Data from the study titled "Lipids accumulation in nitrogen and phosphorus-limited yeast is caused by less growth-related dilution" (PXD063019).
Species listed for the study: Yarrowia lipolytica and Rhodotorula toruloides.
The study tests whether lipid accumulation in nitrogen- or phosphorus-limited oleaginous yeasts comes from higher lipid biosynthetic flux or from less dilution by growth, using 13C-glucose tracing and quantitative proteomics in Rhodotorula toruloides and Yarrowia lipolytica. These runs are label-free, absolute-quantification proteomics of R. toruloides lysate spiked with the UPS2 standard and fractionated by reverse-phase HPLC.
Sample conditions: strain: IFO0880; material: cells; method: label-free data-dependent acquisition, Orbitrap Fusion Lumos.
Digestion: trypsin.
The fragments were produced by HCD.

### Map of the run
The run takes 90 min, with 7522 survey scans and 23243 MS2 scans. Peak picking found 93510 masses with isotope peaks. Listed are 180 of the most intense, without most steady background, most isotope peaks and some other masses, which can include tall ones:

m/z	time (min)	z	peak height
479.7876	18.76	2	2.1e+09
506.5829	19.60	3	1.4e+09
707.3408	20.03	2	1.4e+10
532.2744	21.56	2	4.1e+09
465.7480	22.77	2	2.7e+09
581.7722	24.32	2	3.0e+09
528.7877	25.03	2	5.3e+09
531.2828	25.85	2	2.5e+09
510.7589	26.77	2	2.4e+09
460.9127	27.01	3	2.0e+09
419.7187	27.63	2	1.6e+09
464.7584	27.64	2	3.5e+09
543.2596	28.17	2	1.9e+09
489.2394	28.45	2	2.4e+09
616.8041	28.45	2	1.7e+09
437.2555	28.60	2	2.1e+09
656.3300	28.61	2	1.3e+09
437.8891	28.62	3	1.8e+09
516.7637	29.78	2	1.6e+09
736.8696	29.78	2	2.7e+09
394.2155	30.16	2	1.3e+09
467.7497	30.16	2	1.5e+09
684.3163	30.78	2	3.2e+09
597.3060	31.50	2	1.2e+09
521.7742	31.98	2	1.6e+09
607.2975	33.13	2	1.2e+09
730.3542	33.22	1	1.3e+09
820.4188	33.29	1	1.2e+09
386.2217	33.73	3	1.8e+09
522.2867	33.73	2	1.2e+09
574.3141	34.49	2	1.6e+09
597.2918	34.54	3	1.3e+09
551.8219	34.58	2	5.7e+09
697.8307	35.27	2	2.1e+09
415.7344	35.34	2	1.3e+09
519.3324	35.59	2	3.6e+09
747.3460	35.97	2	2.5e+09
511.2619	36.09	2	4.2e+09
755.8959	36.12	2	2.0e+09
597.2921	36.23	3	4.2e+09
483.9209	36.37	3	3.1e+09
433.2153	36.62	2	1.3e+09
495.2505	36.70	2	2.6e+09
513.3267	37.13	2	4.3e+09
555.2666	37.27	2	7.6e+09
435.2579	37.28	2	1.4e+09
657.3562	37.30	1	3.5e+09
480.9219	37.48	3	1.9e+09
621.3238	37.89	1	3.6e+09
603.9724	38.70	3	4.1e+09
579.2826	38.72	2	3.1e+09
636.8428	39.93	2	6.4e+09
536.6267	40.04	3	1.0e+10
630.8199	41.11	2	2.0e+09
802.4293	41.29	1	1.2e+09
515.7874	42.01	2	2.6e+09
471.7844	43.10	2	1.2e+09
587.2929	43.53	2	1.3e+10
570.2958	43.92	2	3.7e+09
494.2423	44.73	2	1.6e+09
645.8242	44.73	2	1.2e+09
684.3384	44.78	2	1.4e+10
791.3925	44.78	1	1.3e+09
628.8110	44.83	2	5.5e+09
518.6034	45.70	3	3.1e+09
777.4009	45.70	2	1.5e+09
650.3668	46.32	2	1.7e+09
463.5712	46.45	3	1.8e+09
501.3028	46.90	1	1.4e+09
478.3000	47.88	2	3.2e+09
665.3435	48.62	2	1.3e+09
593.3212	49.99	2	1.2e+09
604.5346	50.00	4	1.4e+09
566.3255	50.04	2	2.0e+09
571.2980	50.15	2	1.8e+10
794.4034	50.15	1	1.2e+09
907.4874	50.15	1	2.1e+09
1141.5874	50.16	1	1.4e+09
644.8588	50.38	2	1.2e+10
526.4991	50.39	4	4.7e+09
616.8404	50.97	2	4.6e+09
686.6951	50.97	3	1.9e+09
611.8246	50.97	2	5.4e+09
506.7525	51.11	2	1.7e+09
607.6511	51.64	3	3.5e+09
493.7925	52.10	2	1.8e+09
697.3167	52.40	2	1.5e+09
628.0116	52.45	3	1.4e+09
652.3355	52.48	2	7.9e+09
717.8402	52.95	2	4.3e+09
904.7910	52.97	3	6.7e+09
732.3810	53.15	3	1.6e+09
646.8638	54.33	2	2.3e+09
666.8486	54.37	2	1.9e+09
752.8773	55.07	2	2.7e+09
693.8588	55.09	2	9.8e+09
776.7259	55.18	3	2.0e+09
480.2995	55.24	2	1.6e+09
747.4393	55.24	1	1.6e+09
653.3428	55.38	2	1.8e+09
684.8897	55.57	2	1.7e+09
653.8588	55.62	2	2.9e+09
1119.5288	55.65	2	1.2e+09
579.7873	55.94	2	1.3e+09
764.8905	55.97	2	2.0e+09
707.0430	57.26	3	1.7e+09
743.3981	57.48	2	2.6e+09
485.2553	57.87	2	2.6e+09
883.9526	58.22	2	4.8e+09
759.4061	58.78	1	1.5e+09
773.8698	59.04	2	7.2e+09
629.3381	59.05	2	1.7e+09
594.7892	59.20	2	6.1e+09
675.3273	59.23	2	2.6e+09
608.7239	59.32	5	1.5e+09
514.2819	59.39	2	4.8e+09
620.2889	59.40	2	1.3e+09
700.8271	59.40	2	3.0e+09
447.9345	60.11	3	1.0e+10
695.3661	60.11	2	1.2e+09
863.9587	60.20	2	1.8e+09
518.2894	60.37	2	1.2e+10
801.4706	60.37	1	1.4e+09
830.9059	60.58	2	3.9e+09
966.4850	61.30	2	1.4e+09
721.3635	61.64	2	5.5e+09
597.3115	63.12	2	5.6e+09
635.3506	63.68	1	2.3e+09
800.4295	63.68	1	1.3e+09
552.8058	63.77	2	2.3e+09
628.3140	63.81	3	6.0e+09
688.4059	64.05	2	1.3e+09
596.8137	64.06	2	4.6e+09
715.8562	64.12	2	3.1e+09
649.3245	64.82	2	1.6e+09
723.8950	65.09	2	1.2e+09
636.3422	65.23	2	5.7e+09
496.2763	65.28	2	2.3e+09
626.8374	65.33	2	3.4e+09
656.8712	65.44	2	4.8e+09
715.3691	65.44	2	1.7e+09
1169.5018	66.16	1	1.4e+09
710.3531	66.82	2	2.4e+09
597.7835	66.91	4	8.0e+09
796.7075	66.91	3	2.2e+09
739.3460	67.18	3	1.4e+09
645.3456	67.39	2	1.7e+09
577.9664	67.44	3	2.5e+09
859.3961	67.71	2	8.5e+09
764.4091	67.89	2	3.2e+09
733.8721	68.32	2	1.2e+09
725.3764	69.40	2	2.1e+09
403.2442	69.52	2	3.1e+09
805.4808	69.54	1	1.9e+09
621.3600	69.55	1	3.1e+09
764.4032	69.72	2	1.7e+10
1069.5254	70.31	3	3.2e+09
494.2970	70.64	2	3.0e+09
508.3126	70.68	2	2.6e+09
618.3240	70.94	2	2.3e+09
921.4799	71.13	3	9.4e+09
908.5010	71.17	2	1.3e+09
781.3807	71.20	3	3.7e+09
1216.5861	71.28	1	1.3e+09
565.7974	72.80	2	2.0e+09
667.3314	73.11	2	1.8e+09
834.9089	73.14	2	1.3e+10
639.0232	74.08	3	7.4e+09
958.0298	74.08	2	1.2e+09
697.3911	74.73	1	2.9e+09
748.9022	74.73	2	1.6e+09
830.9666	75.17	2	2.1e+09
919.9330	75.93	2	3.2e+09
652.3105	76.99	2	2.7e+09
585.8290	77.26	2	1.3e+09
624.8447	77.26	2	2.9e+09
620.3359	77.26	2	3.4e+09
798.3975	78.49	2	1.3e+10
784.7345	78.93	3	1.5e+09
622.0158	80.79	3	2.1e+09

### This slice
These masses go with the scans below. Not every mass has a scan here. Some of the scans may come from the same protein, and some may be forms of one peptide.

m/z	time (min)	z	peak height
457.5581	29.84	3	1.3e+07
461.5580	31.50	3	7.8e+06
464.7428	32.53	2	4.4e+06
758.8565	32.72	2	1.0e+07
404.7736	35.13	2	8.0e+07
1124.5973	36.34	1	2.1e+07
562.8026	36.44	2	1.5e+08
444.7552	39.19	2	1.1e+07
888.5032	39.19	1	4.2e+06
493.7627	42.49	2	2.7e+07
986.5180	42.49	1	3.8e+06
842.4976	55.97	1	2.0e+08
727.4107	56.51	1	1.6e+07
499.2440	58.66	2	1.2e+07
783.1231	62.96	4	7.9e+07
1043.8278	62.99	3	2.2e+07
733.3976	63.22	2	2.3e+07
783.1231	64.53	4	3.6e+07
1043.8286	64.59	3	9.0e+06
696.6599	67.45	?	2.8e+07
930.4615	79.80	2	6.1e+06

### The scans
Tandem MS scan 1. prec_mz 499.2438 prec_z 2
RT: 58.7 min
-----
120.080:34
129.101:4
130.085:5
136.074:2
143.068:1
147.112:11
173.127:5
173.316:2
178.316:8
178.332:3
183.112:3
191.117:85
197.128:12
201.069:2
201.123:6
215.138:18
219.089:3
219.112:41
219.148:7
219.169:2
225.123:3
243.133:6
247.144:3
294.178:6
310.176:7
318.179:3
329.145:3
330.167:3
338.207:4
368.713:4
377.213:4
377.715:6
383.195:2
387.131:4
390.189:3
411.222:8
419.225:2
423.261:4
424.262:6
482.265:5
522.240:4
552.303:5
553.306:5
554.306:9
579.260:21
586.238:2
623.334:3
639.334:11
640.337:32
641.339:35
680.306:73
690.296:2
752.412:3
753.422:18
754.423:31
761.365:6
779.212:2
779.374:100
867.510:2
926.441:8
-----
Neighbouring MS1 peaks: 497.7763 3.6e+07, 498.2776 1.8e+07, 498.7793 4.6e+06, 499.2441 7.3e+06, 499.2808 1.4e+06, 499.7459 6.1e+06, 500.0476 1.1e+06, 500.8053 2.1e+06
Best match: AFVTGC(nem)FK
Probability: 99%
Competing matches: none in contention
Source protein: BY PROTMAP: gi|472584941|gb|EMS22516.1| sterol metabolism-related protein [Rhodosporidium toruloides NP11] gi|647400924|emb|CDR46779.1| RHTO0S13e01640g1_1 [Rhodosporidium toruloides] (FGENESH: predicted gene_16.125, A0A0K3CQG4)
Labelled peaks:
imm(F): 120.08
y1-H2O: 129.10
y1-NH3: 130.09
y1: 147.11
VT-CO internal: 173.13
VT-H2O internal: 183.11
a2: 191.12
VT internal: 201.12
b2: 219.11
FV-CO internal: 219.15
FV internal: 247.14
y2: 294.18
b3: 318.18
TGC(nem) internal: 387.13
y6(2+): 390.19
b4: 419.23
y3: 522.24
y4: 579.26
y5: 680.31
y6-H2O: 761.37
y6: 779.37
y7: 926.44
Probably co-isolated: ELLSELYK (2+, m/z 497.78): b2 243.13, y2 310.18, y3 423.26, y4 552.30, y5 639.33, y6 752.41

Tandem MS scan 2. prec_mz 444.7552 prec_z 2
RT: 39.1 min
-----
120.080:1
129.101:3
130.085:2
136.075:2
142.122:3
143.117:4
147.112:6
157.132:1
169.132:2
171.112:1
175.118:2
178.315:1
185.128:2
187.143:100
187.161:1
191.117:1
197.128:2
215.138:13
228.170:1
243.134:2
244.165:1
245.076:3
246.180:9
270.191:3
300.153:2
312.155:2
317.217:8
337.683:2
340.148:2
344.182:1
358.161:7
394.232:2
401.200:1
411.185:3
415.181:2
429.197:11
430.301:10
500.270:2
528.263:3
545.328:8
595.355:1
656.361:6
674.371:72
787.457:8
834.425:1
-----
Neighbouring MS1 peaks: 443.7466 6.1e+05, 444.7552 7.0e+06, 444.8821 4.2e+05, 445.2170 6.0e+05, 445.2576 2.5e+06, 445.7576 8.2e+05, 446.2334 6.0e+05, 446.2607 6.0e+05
Best match: TIEDIAVK
Probability: 99%
Competing matches: none in contention
Source protein: ABC1 family-domain containing protein (FGENESH: predicted gene_12.266, A0A0K3CP43)
Labelled peaks:
y1-H2O: 129.10
y1-NH3: 130.09
AV-CO internal: 143.12
y1: 147.11
IA-CO internal: 157.13
AV internal: 171.11
IA internal: 185.13
a2: 187.14
b2-H2O: 197.13
b2: 215.14
y2-H2O: 228.17
IE internal: 243.13
ED internal: 245.08
y2: 246.18
DIA internal: 300.15
y3: 317.22
y6(2+): 337.68
IED-H2O internal: 340.15
b3: 344.18
IED internal: 358.16
y7(2+): 394.23
EDIA internal: 429.20
y4: 430.30
y5: 545.33
y6-H2O: 656.36
y6: 674.37
y7: 787.46

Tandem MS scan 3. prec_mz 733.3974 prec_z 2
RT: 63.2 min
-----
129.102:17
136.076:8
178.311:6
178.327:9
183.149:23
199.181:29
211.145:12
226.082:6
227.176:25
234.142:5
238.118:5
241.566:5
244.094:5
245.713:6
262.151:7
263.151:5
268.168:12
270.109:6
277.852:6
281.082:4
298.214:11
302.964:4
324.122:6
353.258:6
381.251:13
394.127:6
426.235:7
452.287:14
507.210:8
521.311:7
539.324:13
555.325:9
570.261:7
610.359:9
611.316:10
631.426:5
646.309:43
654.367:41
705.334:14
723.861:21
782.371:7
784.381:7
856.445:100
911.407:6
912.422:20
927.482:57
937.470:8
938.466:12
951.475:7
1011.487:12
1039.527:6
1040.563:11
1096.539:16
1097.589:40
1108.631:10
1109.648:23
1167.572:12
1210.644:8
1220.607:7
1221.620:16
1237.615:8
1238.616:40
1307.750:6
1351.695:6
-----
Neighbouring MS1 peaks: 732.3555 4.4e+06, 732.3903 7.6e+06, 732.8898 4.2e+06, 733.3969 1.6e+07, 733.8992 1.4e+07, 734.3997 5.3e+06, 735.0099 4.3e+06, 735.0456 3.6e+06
Best match: ASPLGLAPLPEGDTK
Probability: 99%
Competing matches: none in contention
Source protein: RHTO0S02e08504g1_1 (RHTO0S_02e08504g, A0A061AIH2)
Labelled peaks:
y1-H2O: 129.10
b3-H2O: 238.12
PLG internal: 268.17
PLGL internal: 381.25
b5: 426.24
PLGLA internal: 452.29
b6-H2O: 521.31
b6: 539.32
b7: 610.36
y6: 646.31
y13(2+): 654.37
y8: 856.45
y9: 927.48
y10: 1040.56
y11: 1097.59

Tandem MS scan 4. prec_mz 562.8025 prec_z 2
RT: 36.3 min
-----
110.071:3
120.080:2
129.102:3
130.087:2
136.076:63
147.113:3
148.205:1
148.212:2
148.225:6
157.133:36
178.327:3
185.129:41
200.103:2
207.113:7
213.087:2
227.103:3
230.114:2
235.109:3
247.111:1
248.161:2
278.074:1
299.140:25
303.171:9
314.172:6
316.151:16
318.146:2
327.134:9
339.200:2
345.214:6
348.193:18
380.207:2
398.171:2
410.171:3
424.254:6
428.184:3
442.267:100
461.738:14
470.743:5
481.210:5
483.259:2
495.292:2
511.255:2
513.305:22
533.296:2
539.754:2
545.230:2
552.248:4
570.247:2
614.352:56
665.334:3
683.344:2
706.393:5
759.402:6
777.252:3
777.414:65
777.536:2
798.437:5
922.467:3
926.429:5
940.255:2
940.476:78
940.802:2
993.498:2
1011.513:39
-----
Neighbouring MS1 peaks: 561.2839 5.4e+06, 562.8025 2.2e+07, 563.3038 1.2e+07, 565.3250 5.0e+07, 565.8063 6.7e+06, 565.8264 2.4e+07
Best match: IAYYTAPPTK
Probability: 99%
Competing matches: none in contention
Source protein: BY PROTMAP: gi|472586035|gb|EMS23577.1| nuclear GTP-binding protein [Rhodosporidium toruloides NP11] gi|647395562|emb|CDR37075.1| RHTO0S02e10440g1_1 [Rhodosporidium toruloides] (FGENESH: predicted gene_1.121, A0A0K3C720)
Labelled peaks:
y1-H2O: 129.10
y1-NH3: 130.09
imm(Y): 136.08
y1: 147.11
a2: 157.13
b2: 185.13
AY-CO internal: 207.11
AY internal: 235.11
y2: 248.16
YY-CO internal: 299.14
YY internal: 327.13
y3: 345.21
b3: 348.19
y7-H2O(2+): 380.21
AYY internal: 398.17
YYT-H2O internal: 410.17
y4-H2O: 424.25
YYT internal: 428.18
y4: 442.27
y8-H2O(2+): 461.74
y8(2+): 470.74
a4: 483.26
y5-H2O: 495.29
b4: 511.26
y5: 513.31
y6: 614.35
b6-H2O: 665.33
b6: 683.34
y7-H2O: 759.40
y7: 777.41
y8-H2O: 922.47
y8: 940.48
y9-H2O: 993.50
y9: 1011.51

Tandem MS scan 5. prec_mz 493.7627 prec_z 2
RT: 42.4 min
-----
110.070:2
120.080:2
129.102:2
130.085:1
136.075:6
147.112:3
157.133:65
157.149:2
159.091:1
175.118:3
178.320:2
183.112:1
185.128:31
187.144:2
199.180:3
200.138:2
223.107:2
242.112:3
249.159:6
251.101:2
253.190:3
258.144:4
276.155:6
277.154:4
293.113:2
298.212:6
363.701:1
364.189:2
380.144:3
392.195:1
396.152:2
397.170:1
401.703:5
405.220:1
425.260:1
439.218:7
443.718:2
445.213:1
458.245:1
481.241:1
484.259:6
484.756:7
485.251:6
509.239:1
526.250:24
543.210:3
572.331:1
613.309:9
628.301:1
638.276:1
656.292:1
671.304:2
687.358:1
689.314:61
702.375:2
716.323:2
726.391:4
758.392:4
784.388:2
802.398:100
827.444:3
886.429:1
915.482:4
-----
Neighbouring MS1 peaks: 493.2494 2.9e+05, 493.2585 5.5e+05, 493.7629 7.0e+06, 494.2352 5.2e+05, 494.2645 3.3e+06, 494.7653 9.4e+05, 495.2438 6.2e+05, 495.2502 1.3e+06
Best match: ALLYSYEK
Probability: 99%
Competing matches: none in contention
Source protein: ABC1 family-domain containing protein (FGENESH: predicted gene_12.266, A0A0K3CP43)
Labelled peaks:
y1-H2O: 129.10
y1-NH3: 130.09
imm(Y): 136.08
y1: 147.11
a2: 157.13
b2: 185.13
YS-CO internal: 223.11
LY-CO internal: 249.16
YS internal: 251.10
y2-H2O: 258.14
y2: 276.16
LY internal: 277.15
YE internal: 293.11
b3: 298.21
LYS internal: 364.19
SYE internal: 380.14
y6(2+): 401.70
y3: 439.22
y7(2+): 458.25
p-H2O(2+): 484.76
p-NH3(2+): 485.25
y4: 526.25
YSYE internal: 543.21
y5-H2O: 671.30
y5: 689.31
y6-H2O: 784.39
y6: 802.40
y7: 915.48

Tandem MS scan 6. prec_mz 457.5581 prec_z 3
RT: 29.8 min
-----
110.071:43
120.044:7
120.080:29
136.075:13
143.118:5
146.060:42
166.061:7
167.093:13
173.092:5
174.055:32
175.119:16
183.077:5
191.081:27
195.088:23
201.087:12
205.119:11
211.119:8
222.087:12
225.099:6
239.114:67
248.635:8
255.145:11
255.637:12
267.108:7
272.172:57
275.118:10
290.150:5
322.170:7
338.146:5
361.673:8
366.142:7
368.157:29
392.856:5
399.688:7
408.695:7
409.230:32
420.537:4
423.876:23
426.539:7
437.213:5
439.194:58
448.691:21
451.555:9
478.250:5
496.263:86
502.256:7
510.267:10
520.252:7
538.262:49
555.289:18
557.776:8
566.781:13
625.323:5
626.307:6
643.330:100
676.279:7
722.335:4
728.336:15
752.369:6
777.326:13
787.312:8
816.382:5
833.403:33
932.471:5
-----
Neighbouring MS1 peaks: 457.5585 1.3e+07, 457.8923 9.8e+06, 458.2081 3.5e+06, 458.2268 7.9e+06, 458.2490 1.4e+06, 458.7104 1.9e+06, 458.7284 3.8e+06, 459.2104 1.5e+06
Best match: THEAVW(kyn)FSHPR
Probability: 90%
Competing matches: none in contention
Source protein: FGENESH: predicted gene_6.216 protein (FGENESH: predicted gene_6.216, A0A061B553)
Labelled peaks:
imm(H): 110.07
imm(F): 120.08
EA-CO internal: 173.09
y1: 175.12
EA-H2O internal: 183.08
EA internal: 201.09
y3(2+): 205.12
a2: 211.12
SH internal: 225.10
b2: 239.11
y4(2+): 248.64
y2-NH3: 255.15
HE internal: 267.11
y2: 272.17
VW(kyn) internal: 290.15
y5(2+): 322.17
HEA internal: 338.15
b3: 368.16
y6-NH3(2+): 408.70
y3: 409.23
y10(3+): 423.88
HEAV internal: 437.21
b4: 439.19
p-H2O(3+): 451.56
y4-H2O: 478.25
y4: 496.26
y8(2+): 502.26
a5: 510.27
b5-H2O: 520.25
b5: 538.26
y9-H2O(2+): 557.78
y9(2+): 566.78
y5-H2O: 625.32
y5-NH3: 626.31
y5: 643.33
b6: 728.34
y6-NH3: 816.38
y6: 833.40
y7: 932.47

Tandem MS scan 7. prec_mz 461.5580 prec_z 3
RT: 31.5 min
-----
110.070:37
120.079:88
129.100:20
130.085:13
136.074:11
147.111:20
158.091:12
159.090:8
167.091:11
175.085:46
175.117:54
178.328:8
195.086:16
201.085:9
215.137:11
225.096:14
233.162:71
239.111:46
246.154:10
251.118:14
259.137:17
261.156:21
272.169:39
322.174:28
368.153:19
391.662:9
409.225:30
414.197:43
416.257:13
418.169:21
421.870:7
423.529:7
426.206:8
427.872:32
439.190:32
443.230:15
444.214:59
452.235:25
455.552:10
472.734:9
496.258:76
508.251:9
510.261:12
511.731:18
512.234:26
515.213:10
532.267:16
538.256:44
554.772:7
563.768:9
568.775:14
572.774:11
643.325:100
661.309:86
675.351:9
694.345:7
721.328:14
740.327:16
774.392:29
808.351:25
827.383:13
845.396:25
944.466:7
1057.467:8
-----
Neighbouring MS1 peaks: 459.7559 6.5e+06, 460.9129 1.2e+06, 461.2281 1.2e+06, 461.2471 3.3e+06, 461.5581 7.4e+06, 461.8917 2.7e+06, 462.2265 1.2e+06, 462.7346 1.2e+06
Relative to scan 6, this peptide measures about 12.00 Da heavier. The peaks in common include that scan's b3, b4, b5, y1, y2, y3, y4 and y5. Shifted by that mass, divided by the ion's charge: scan 6's b6 to 740.33, y6 to 845.40, y7 to 944.47, y8(2+) to 508.25, y9(2+) to 572.77.
Best match: THEAVW(ox)FSHPR
Probability: 90%
Competing matches: none in contention
Source protein: FGENESH: predicted gene_6.216 protein (FGENESH: predicted gene_6.216, A0A061B553)
Labelled peaks:
imm(H): 110.07
imm(F): 120.08
y1-NH3: 158.09
imm(W): 159.09
y1: 175.12
EA internal: 201.09
SH internal: 225.10
b2: 239.11
y2: 272.17
b3: 368.15
y3: 409.23
y6-H2O(2+): 414.20
y10(3+): 427.87
b4: 439.19
p-H2O(3+): 455.55
y7(2+): 472.73
y4: 496.26
y8(2+): 508.25
a5: 510.26
b5: 538.26
y9-H2O(2+): 563.77
y9(2+): 572.77
y5: 643.33
b6: 740.33
y6-H2O: 827.38
y6: 845.40
y7: 944.47

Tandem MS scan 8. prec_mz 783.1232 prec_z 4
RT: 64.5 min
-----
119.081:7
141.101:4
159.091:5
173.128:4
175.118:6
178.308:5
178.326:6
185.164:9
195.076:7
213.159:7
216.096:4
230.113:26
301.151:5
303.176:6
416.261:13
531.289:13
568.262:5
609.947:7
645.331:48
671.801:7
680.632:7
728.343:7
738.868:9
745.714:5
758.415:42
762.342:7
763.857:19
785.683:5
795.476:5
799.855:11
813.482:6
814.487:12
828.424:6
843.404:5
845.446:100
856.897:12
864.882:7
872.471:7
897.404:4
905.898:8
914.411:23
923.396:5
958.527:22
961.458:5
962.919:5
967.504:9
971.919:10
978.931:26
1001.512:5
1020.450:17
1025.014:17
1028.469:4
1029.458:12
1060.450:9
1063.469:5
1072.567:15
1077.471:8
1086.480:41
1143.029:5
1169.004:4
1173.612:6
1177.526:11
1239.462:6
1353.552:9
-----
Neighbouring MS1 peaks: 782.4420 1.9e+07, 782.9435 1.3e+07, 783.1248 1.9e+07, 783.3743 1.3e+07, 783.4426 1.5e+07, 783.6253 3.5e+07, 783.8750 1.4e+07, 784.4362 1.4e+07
Best match: TQAGQDGQHHPGQLAWDETNLSLNDLQR
Probability: 99%
Competing matches: none in contention
Source protein: Proteophosphoglycan ppg4 (FGENESH: predicted gene_2.594, A0A0K3C786)
Labelled peaks:
imm(W): 159.09
y1: 175.12
TN internal: 216.10
b2: 230.11
b3: 301.15
y2: 303.18
y3: 416.26
y4: 531.29
b17(3+): 609.95
y5: 645.33
b13(2+): 671.80
b14(2+): 728.34
y6: 758.42
b21(3+): 762.34
b15(2+): 763.86
y7-NH3: 828.42
y7: 845.45
b16(2+): 856.90
b17-NH3(2+): 905.90
b17(2+): 914.41
b9: 923.40
y8: 958.53
b18(2+): 978.93
b19-H2O(2+): 1020.45
b19(2+): 1029.46
b10: 1060.45
y9: 1072.57
b20-H2O(2+): 1077.47
b20(2+): 1086.48
b21(2+): 1143.03
y10: 1173.61
b22-H2O(2+): 1177.53

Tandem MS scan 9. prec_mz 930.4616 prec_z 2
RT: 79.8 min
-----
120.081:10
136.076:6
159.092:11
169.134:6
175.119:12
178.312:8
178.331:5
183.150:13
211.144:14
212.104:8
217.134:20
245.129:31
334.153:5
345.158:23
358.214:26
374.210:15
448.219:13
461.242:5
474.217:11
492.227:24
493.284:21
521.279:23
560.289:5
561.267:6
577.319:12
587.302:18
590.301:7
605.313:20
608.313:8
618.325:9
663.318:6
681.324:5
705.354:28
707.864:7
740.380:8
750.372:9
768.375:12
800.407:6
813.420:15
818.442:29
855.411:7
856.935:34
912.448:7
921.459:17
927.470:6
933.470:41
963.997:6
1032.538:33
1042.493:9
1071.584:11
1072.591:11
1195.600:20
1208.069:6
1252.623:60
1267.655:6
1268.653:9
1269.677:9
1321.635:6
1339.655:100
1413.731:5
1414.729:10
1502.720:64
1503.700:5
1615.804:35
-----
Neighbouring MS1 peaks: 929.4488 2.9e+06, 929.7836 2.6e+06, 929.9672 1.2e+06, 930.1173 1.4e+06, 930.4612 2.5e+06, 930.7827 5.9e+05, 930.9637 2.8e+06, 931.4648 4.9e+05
Best match: FPLYSGYVDISGISADR
Probability: 99%
Competing matches: none in contention
Source protein: BY PROTMAP: gi|472583157|gb|EMS20811.1| subtilisin-like protease [Rhodosporidium toruloides NP11] gi|647397380|emb|CDR40356.1| RHTO0S05e02190g1_1 [Rhodosporidium toruloides] (FGENESH: predicted gene_6.449, A0A0K3CKB9)
Labelled peaks:
imm(F): 120.08
imm(Y): 136.08
y1: 175.12
PL-CO internal: 183.15
PL internal: 211.14
a2: 217.13
b2: 245.13
b3: 358.21
PLY internal: 374.21
y4: 448.22
PLYS internal: 461.24
a4: 493.28
b4: 521.28
b5-H2O: 590.30
b5: 608.31
y6: 618.33
PLYSGY internal: 681.32
y7: 705.35
y8: 818.44
y16(2+): 856.94
p-H2O(2+): 921.46
b8: 927.47
y9: 933.47
y10: 1032.54
b9: 1042.49
y11: 1195.60
y12: 1252.62
y13-H2O: 1321.64
y13: 1339.66
y14: 1502.72
y15: 1615.80

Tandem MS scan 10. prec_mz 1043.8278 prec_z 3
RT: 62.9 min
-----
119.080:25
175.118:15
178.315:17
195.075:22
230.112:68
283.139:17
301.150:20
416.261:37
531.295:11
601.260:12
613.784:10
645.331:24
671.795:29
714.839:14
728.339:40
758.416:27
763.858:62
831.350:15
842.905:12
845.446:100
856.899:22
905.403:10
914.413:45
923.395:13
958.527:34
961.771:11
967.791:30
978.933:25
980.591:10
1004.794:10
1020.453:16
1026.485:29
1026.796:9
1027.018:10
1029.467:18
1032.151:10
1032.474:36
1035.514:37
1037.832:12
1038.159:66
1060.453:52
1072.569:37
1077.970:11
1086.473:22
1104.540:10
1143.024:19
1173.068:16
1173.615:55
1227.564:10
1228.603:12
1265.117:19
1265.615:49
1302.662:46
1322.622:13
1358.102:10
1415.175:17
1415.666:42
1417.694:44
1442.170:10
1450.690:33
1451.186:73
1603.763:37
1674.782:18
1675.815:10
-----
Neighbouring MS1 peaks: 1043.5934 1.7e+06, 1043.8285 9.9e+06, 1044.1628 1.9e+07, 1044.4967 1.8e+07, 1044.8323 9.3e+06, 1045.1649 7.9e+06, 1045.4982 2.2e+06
The same neutral mass as scan 8, in a different charge state, but 2 min earlier. Shared peaks include that scan's y3, y4, y5, y6, y7, y8, y9 and y10.
Best match: TQAGQDGQHHPGQLAWDETNLSLNDLQR
Probability: 99%
Competing matches: none in contention
Source protein: Proteophosphoglycan ppg4 (FGENESH: predicted gene_2.594, A0A0K3C786)
Labelled peaks:
y1: 175.12
b2: 230.11
b3-H2O: 283.14
b3: 301.15
y3: 416.26
y4: 531.30
b6: 601.26
y5: 645.33
b13(2+): 671.80
b14(2+): 728.34
y6: 758.42
b15(2+): 763.86
y7: 845.45
b16(2+): 856.90
b17(2+): 914.41
b9: 923.40
y8: 958.53
b18(2+): 978.93
b19-H2O(2+): 1020.45
y18-NH3(2+): 1027.02
b19(2+): 1029.47
y18(2+): 1035.51
p-H2O(3+): 1037.83
p-NH3(3+): 1038.16
b10: 1060.45
y9: 1072.57
b20-NH3(2+): 1077.97
b20(2+): 1086.47
b21(2+): 1143.02
y10: 1173.62
y22(2+): 1265.12
y22(2+) iso1: 1265.62
y11: 1302.66
y23(2+): 1322.62
y25(2+): 1415.18
y25(2+) iso1: 1415.67
y12: 1417.69
y26-NH3(2+): 1442.17
y26(2+): 1450.69
y26(2+) iso1: 1451.19
y13: 1603.76
y14: 1674.78

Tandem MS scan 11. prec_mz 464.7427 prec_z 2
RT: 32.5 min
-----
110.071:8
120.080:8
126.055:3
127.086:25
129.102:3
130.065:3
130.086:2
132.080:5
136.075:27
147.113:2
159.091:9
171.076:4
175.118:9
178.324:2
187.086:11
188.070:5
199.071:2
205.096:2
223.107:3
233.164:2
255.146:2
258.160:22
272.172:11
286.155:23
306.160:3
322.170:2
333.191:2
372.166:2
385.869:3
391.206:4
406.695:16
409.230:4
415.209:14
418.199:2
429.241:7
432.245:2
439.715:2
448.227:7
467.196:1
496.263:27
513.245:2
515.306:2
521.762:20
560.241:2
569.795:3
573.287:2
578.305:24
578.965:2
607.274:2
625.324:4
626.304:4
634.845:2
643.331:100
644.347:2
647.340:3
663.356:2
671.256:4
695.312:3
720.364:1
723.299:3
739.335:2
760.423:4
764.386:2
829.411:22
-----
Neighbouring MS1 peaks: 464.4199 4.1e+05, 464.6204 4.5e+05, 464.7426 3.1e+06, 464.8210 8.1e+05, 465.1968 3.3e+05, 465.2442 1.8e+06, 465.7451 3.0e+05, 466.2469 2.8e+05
Relative to scan 6, this peptide measures about 442.18 Da lighter. Recurring here: that scan's y1, y2, y3, y4, y5 and y5(2+). Moved by the same mass: that scan's b6 to 286.16 (b2 here).
Best match: VWFSHPR
Probability: 99%
Competing matches: none in contention
Source protein: FGENESH: predicted gene_6.216 protein (FGENESH: predicted gene_6.216, A0A061B553)
Labelled peaks:
imm(H): 110.07
imm(F): 120.08
imm(W): 159.09
y1: 175.12
y2-NH3: 255.15
a2: 258.16
y2: 272.17
b2: 286.16
y5(2+): 322.17
FSH internal: 372.17
y6-NH3(2+): 406.70
y3: 409.23
y6(2+): 415.21
y4: 496.26
y5-H2O: 625.32
y5-NH3: 626.30
y5: 643.33
y6: 829.41

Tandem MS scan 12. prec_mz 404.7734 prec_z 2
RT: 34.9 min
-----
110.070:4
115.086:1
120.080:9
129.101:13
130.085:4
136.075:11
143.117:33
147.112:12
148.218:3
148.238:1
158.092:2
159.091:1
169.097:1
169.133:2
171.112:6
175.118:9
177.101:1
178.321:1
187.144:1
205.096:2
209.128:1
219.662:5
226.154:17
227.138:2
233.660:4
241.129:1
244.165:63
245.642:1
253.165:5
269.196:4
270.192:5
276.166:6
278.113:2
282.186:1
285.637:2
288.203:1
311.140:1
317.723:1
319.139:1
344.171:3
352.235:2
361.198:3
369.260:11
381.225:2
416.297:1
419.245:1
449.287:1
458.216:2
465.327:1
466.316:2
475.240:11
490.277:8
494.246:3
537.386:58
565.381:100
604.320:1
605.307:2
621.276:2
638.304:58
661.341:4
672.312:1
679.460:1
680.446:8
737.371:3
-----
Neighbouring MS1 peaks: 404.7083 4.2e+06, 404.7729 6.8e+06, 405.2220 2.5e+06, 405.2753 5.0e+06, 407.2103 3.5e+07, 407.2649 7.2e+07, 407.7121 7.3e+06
Best match: LRVPVPK
Probability: 98%
Competing matches: none in contention
Source protein: RHTO0S02e08504g1_1 (RHTO0S_02e08504g, A0A061AIH2)
Labelled peaks:
y1-H2O: 129.10
y1-NH3: 130.09
y1: 147.11
y2-H2O: 226.15
y2-NH3: 227.14
b4(2+): 233.66
y2: 244.17
b2-NH3: 253.17
b2: 270.19
b3-NH3: 352.24
b3: 369.26
b4-NH3: 449.29
b4: 466.32
a5: 537.39
b5: 565.38

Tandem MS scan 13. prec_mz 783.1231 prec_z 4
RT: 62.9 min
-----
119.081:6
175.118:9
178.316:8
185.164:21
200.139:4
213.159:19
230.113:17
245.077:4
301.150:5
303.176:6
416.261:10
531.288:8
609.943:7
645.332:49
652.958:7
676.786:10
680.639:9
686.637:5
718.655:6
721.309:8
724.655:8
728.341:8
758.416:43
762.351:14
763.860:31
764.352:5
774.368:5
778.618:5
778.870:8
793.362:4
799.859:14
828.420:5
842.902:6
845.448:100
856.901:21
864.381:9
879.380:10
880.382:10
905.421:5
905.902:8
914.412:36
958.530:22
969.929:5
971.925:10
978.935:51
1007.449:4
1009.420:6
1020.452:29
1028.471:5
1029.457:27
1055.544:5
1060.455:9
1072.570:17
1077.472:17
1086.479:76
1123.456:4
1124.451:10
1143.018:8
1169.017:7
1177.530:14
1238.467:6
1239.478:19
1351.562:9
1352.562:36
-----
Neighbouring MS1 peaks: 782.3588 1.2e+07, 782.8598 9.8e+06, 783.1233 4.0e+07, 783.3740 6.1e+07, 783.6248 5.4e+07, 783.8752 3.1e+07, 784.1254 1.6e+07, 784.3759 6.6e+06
The same precursor as scan 8, but 2 min earlier. The peaks in common include that scan's y2, y3, y4, y5, y6, y7, y8 and y9.
Best match: TQAGQDGQHHPGQLAWDETNLSLNDLQR
Probability: 99%
Competing matches: none in contention
Source protein: Proteophosphoglycan ppg4 (FGENESH: predicted gene_2.594, A0A0K3C786)
Labelled peaks:
y1: 175.12
b2: 230.11
DE internal: 245.08
b3: 301.15
y2: 303.18
y3: 416.26
y4: 531.29
b17(3+): 609.94
y5: 645.33
b18(3+): 652.96
b19(3+): 686.64
b20(3+): 724.66
b14(2+): 728.34
y6: 758.42
b21(3+): 762.35
b15(2+): 763.86
p-H2O(4+): 778.62
p-NH3(4+): 778.87
y7-NH3: 828.42
y7: 845.45
b16(2+): 856.90
b25(3+): 905.42
b17-NH3(2+): 905.90
b17(2+): 914.41
y8: 958.53
b18-H2O(2+): 969.93
b18(2+): 978.94
b19-H2O(2+): 1020.45
b19(2+): 1029.46
y9-NH3: 1055.54
b10: 1060.46
y9: 1072.57
b20-H2O(2+): 1077.47
b20(2+): 1086.48
b21(2+): 1143.02
b22-H2O(2+): 1177.53
Probably co-isolated: IVLDDESAGGC(nem)GFR (2+, m/z 782.36): b2 213.16, y6 721.31, y8 879.38, y11 1238.47, y12 1351.56

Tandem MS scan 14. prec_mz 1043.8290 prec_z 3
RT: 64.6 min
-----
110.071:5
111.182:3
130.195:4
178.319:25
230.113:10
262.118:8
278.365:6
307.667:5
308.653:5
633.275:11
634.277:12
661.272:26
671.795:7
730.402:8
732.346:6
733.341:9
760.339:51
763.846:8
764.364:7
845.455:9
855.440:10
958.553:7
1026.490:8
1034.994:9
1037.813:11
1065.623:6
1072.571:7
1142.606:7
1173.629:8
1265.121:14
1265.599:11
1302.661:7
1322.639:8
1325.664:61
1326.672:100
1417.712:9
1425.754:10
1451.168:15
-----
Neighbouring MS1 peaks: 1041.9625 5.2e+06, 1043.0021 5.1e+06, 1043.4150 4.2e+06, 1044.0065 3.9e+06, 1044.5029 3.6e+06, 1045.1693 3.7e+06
Same neutral mass as scan 8, at another charge and at about the same time. Shared peaks include that scan's b2, b13(2+), b15(2+), y7, y9 and y10.
Best match: TQAGQDGQHHPGQLAWDETNLSLNDLQR
Probability: 90%
Competing matches: none in contention
Source protein: Proteophosphoglycan ppg4 (FGENESH: predicted gene_2.594, A0A0K3C786)
Labelled peaks:
imm(H): 110.07
b2: 230.11
b13(2+): 671.80
b15(2+): 763.85
y7: 845.46
y18-H2O(2+): 1026.49
p-H2O(3+): 1037.81
y9: 1072.57
y10: 1173.63
y22(2+): 1265.12
y11: 1302.66
y23(2+): 1322.64
y12: 1417.71

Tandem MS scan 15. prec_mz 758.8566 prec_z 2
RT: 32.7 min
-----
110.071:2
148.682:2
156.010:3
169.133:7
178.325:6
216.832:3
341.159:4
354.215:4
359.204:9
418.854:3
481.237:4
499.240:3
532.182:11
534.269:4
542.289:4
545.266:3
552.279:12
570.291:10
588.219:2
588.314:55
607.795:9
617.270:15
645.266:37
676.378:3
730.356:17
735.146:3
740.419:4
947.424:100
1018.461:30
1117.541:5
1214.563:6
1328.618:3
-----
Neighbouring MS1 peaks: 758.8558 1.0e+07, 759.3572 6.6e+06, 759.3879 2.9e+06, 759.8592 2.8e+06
Best match: TSGGPVAPSSMGEPSR
Probability: 90%
Competing matches: none in contention
Source protein: TKL/TKL-ccin protein kinase (FGENESH: predicted gene_7.142, A0A0K3CL12)
Labelled peaks:
y3: 359.20
b6-H2O: 481.24
a7: 542.29
y5: 545.27
b7-H2O: 552.28
b7: 570.29
y12(2+): 607.80
y9: 947.42
y10: 1018.46
y11: 1117.54
y14: 1328.62

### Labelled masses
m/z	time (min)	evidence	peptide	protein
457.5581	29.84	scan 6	THEAVW(kyn)FSHPR	FGENESH: predicted gene_6.216 protein (A0A061B553)
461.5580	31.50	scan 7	THEAVW(ox)FSHPR	FGENESH: predicted gene_6.216 protein (A0A061B553)
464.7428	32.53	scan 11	VWFSHPR	FGENESH: predicted gene_6.216 protein (A0A061B553)
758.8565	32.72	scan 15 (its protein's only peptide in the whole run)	TSGGPVAPSSMGEPSR	TKL/TKL-ccin protein kinase (A0A0K3CL12) (rests on one peptide)
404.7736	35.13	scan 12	LRVPVPK	RHTO0S02e08504g1_1 (A0A061AIH2)
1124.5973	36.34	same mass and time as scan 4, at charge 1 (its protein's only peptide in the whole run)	IAYYTAPPTK	BY PROTMAP: gi|472586035|gb|EMS23577.1| nuclear GTP-binding protein [Rhodosporidium toruloides NP11] gi|647395562|emb|CDR37075.1| RHTO0S02e10440g1_1 [Rhodosporidium toruloides] (A0A0K3C720) (rests on one peptide)
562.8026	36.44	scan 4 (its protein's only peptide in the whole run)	IAYYTAPPTK	BY PROTMAP: gi|472586035|gb|EMS23577.1| nuclear GTP-binding protein [Rhodosporidium toruloides NP11] gi|647395562|emb|CDR37075.1| RHTO0S02e10440g1_1 [Rhodosporidium toruloides] (A0A0K3C720) (rests on one peptide)
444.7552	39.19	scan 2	TIEDIAVK	ABC1 family-domain containing protein (A0A0K3CP43)
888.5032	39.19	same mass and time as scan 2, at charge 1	TIEDIAVK	ABC1 family-domain containing protein (A0A0K3CP43)
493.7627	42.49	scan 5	ALLYSYEK	ABC1 family-domain containing protein (A0A0K3CP43)
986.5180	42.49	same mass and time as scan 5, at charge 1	ALLYSYEK	ABC1 family-domain containing protein (A0A0K3CP43)
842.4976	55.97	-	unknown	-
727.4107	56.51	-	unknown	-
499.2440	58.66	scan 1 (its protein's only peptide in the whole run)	AFVTGC(nem)FK	BY PROTMAP: gi|472584941|gb|EMS22516.1| sterol metabolism-related protein [Rhodosporidium toruloides NP11] gi|647400924|emb|CDR46779.1| RHTO0S13e01640g1_1 [Rhodosporidium toruloides] (A0A0K3CQG4) (rests on one peptide)
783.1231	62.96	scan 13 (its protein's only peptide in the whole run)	TQAGQDGQHHPGQLAWDETNLSLNDLQR	Proteophosphoglycan ppg4 (A0A0K3C786) (rests on one peptide)
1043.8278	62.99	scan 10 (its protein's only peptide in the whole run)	TQAGQDGQHHPGQLAWDETNLSLNDLQR	Proteophosphoglycan ppg4 (A0A0K3C786) (rests on one peptide)
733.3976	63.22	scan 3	ASPLGLAPLPEGDTK	RHTO0S02e08504g1_1 (A0A061AIH2)
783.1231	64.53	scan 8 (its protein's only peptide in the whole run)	TQAGQDGQHHPGQLAWDETNLSLNDLQR	Proteophosphoglycan ppg4 (A0A0K3C786) (rests on one peptide)
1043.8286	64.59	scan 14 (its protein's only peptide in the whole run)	TQAGQDGQHHPGQLAWDETNLSLNDLQR	Proteophosphoglycan ppg4 (A0A0K3C786) (rests on one peptide)
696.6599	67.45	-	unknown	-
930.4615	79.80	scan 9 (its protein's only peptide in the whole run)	FPLYSGYVDISGISADR	BY PROTMAP: gi|472583157|gb|EMS20811.1| subtilisin-like protease [Rhodosporidium toruloides NP11] gi|647397380|emb|CDR40356.1| RHTO0S05e02190g1_1 [Rhodosporidium toruloides] (A0A0K3CKB9) (rests on one peptide)

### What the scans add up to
- Scans 2 and 5: 2 peptides of ABC1 family-domain containing protein (FGENESH: predicted gene_12.266, A0A0K3CP43). These scans cover residues 240-247 and 409-416 of its 606 residues.
- Scans 3 and 12: 2 peptides of RHTO0S02e08504g1_1 (RHTO0S_02e08504g, A0A061AIH2). These scans cover residues 187-208 of its 289 residues.
- Scans 6, 7 and 11: 2 peptides of FGENESH: predicted gene_6.216 protein (FGENESH: predicted gene_6.216, A0A061B553). These scans cover residues 2-12 of its 56 residues.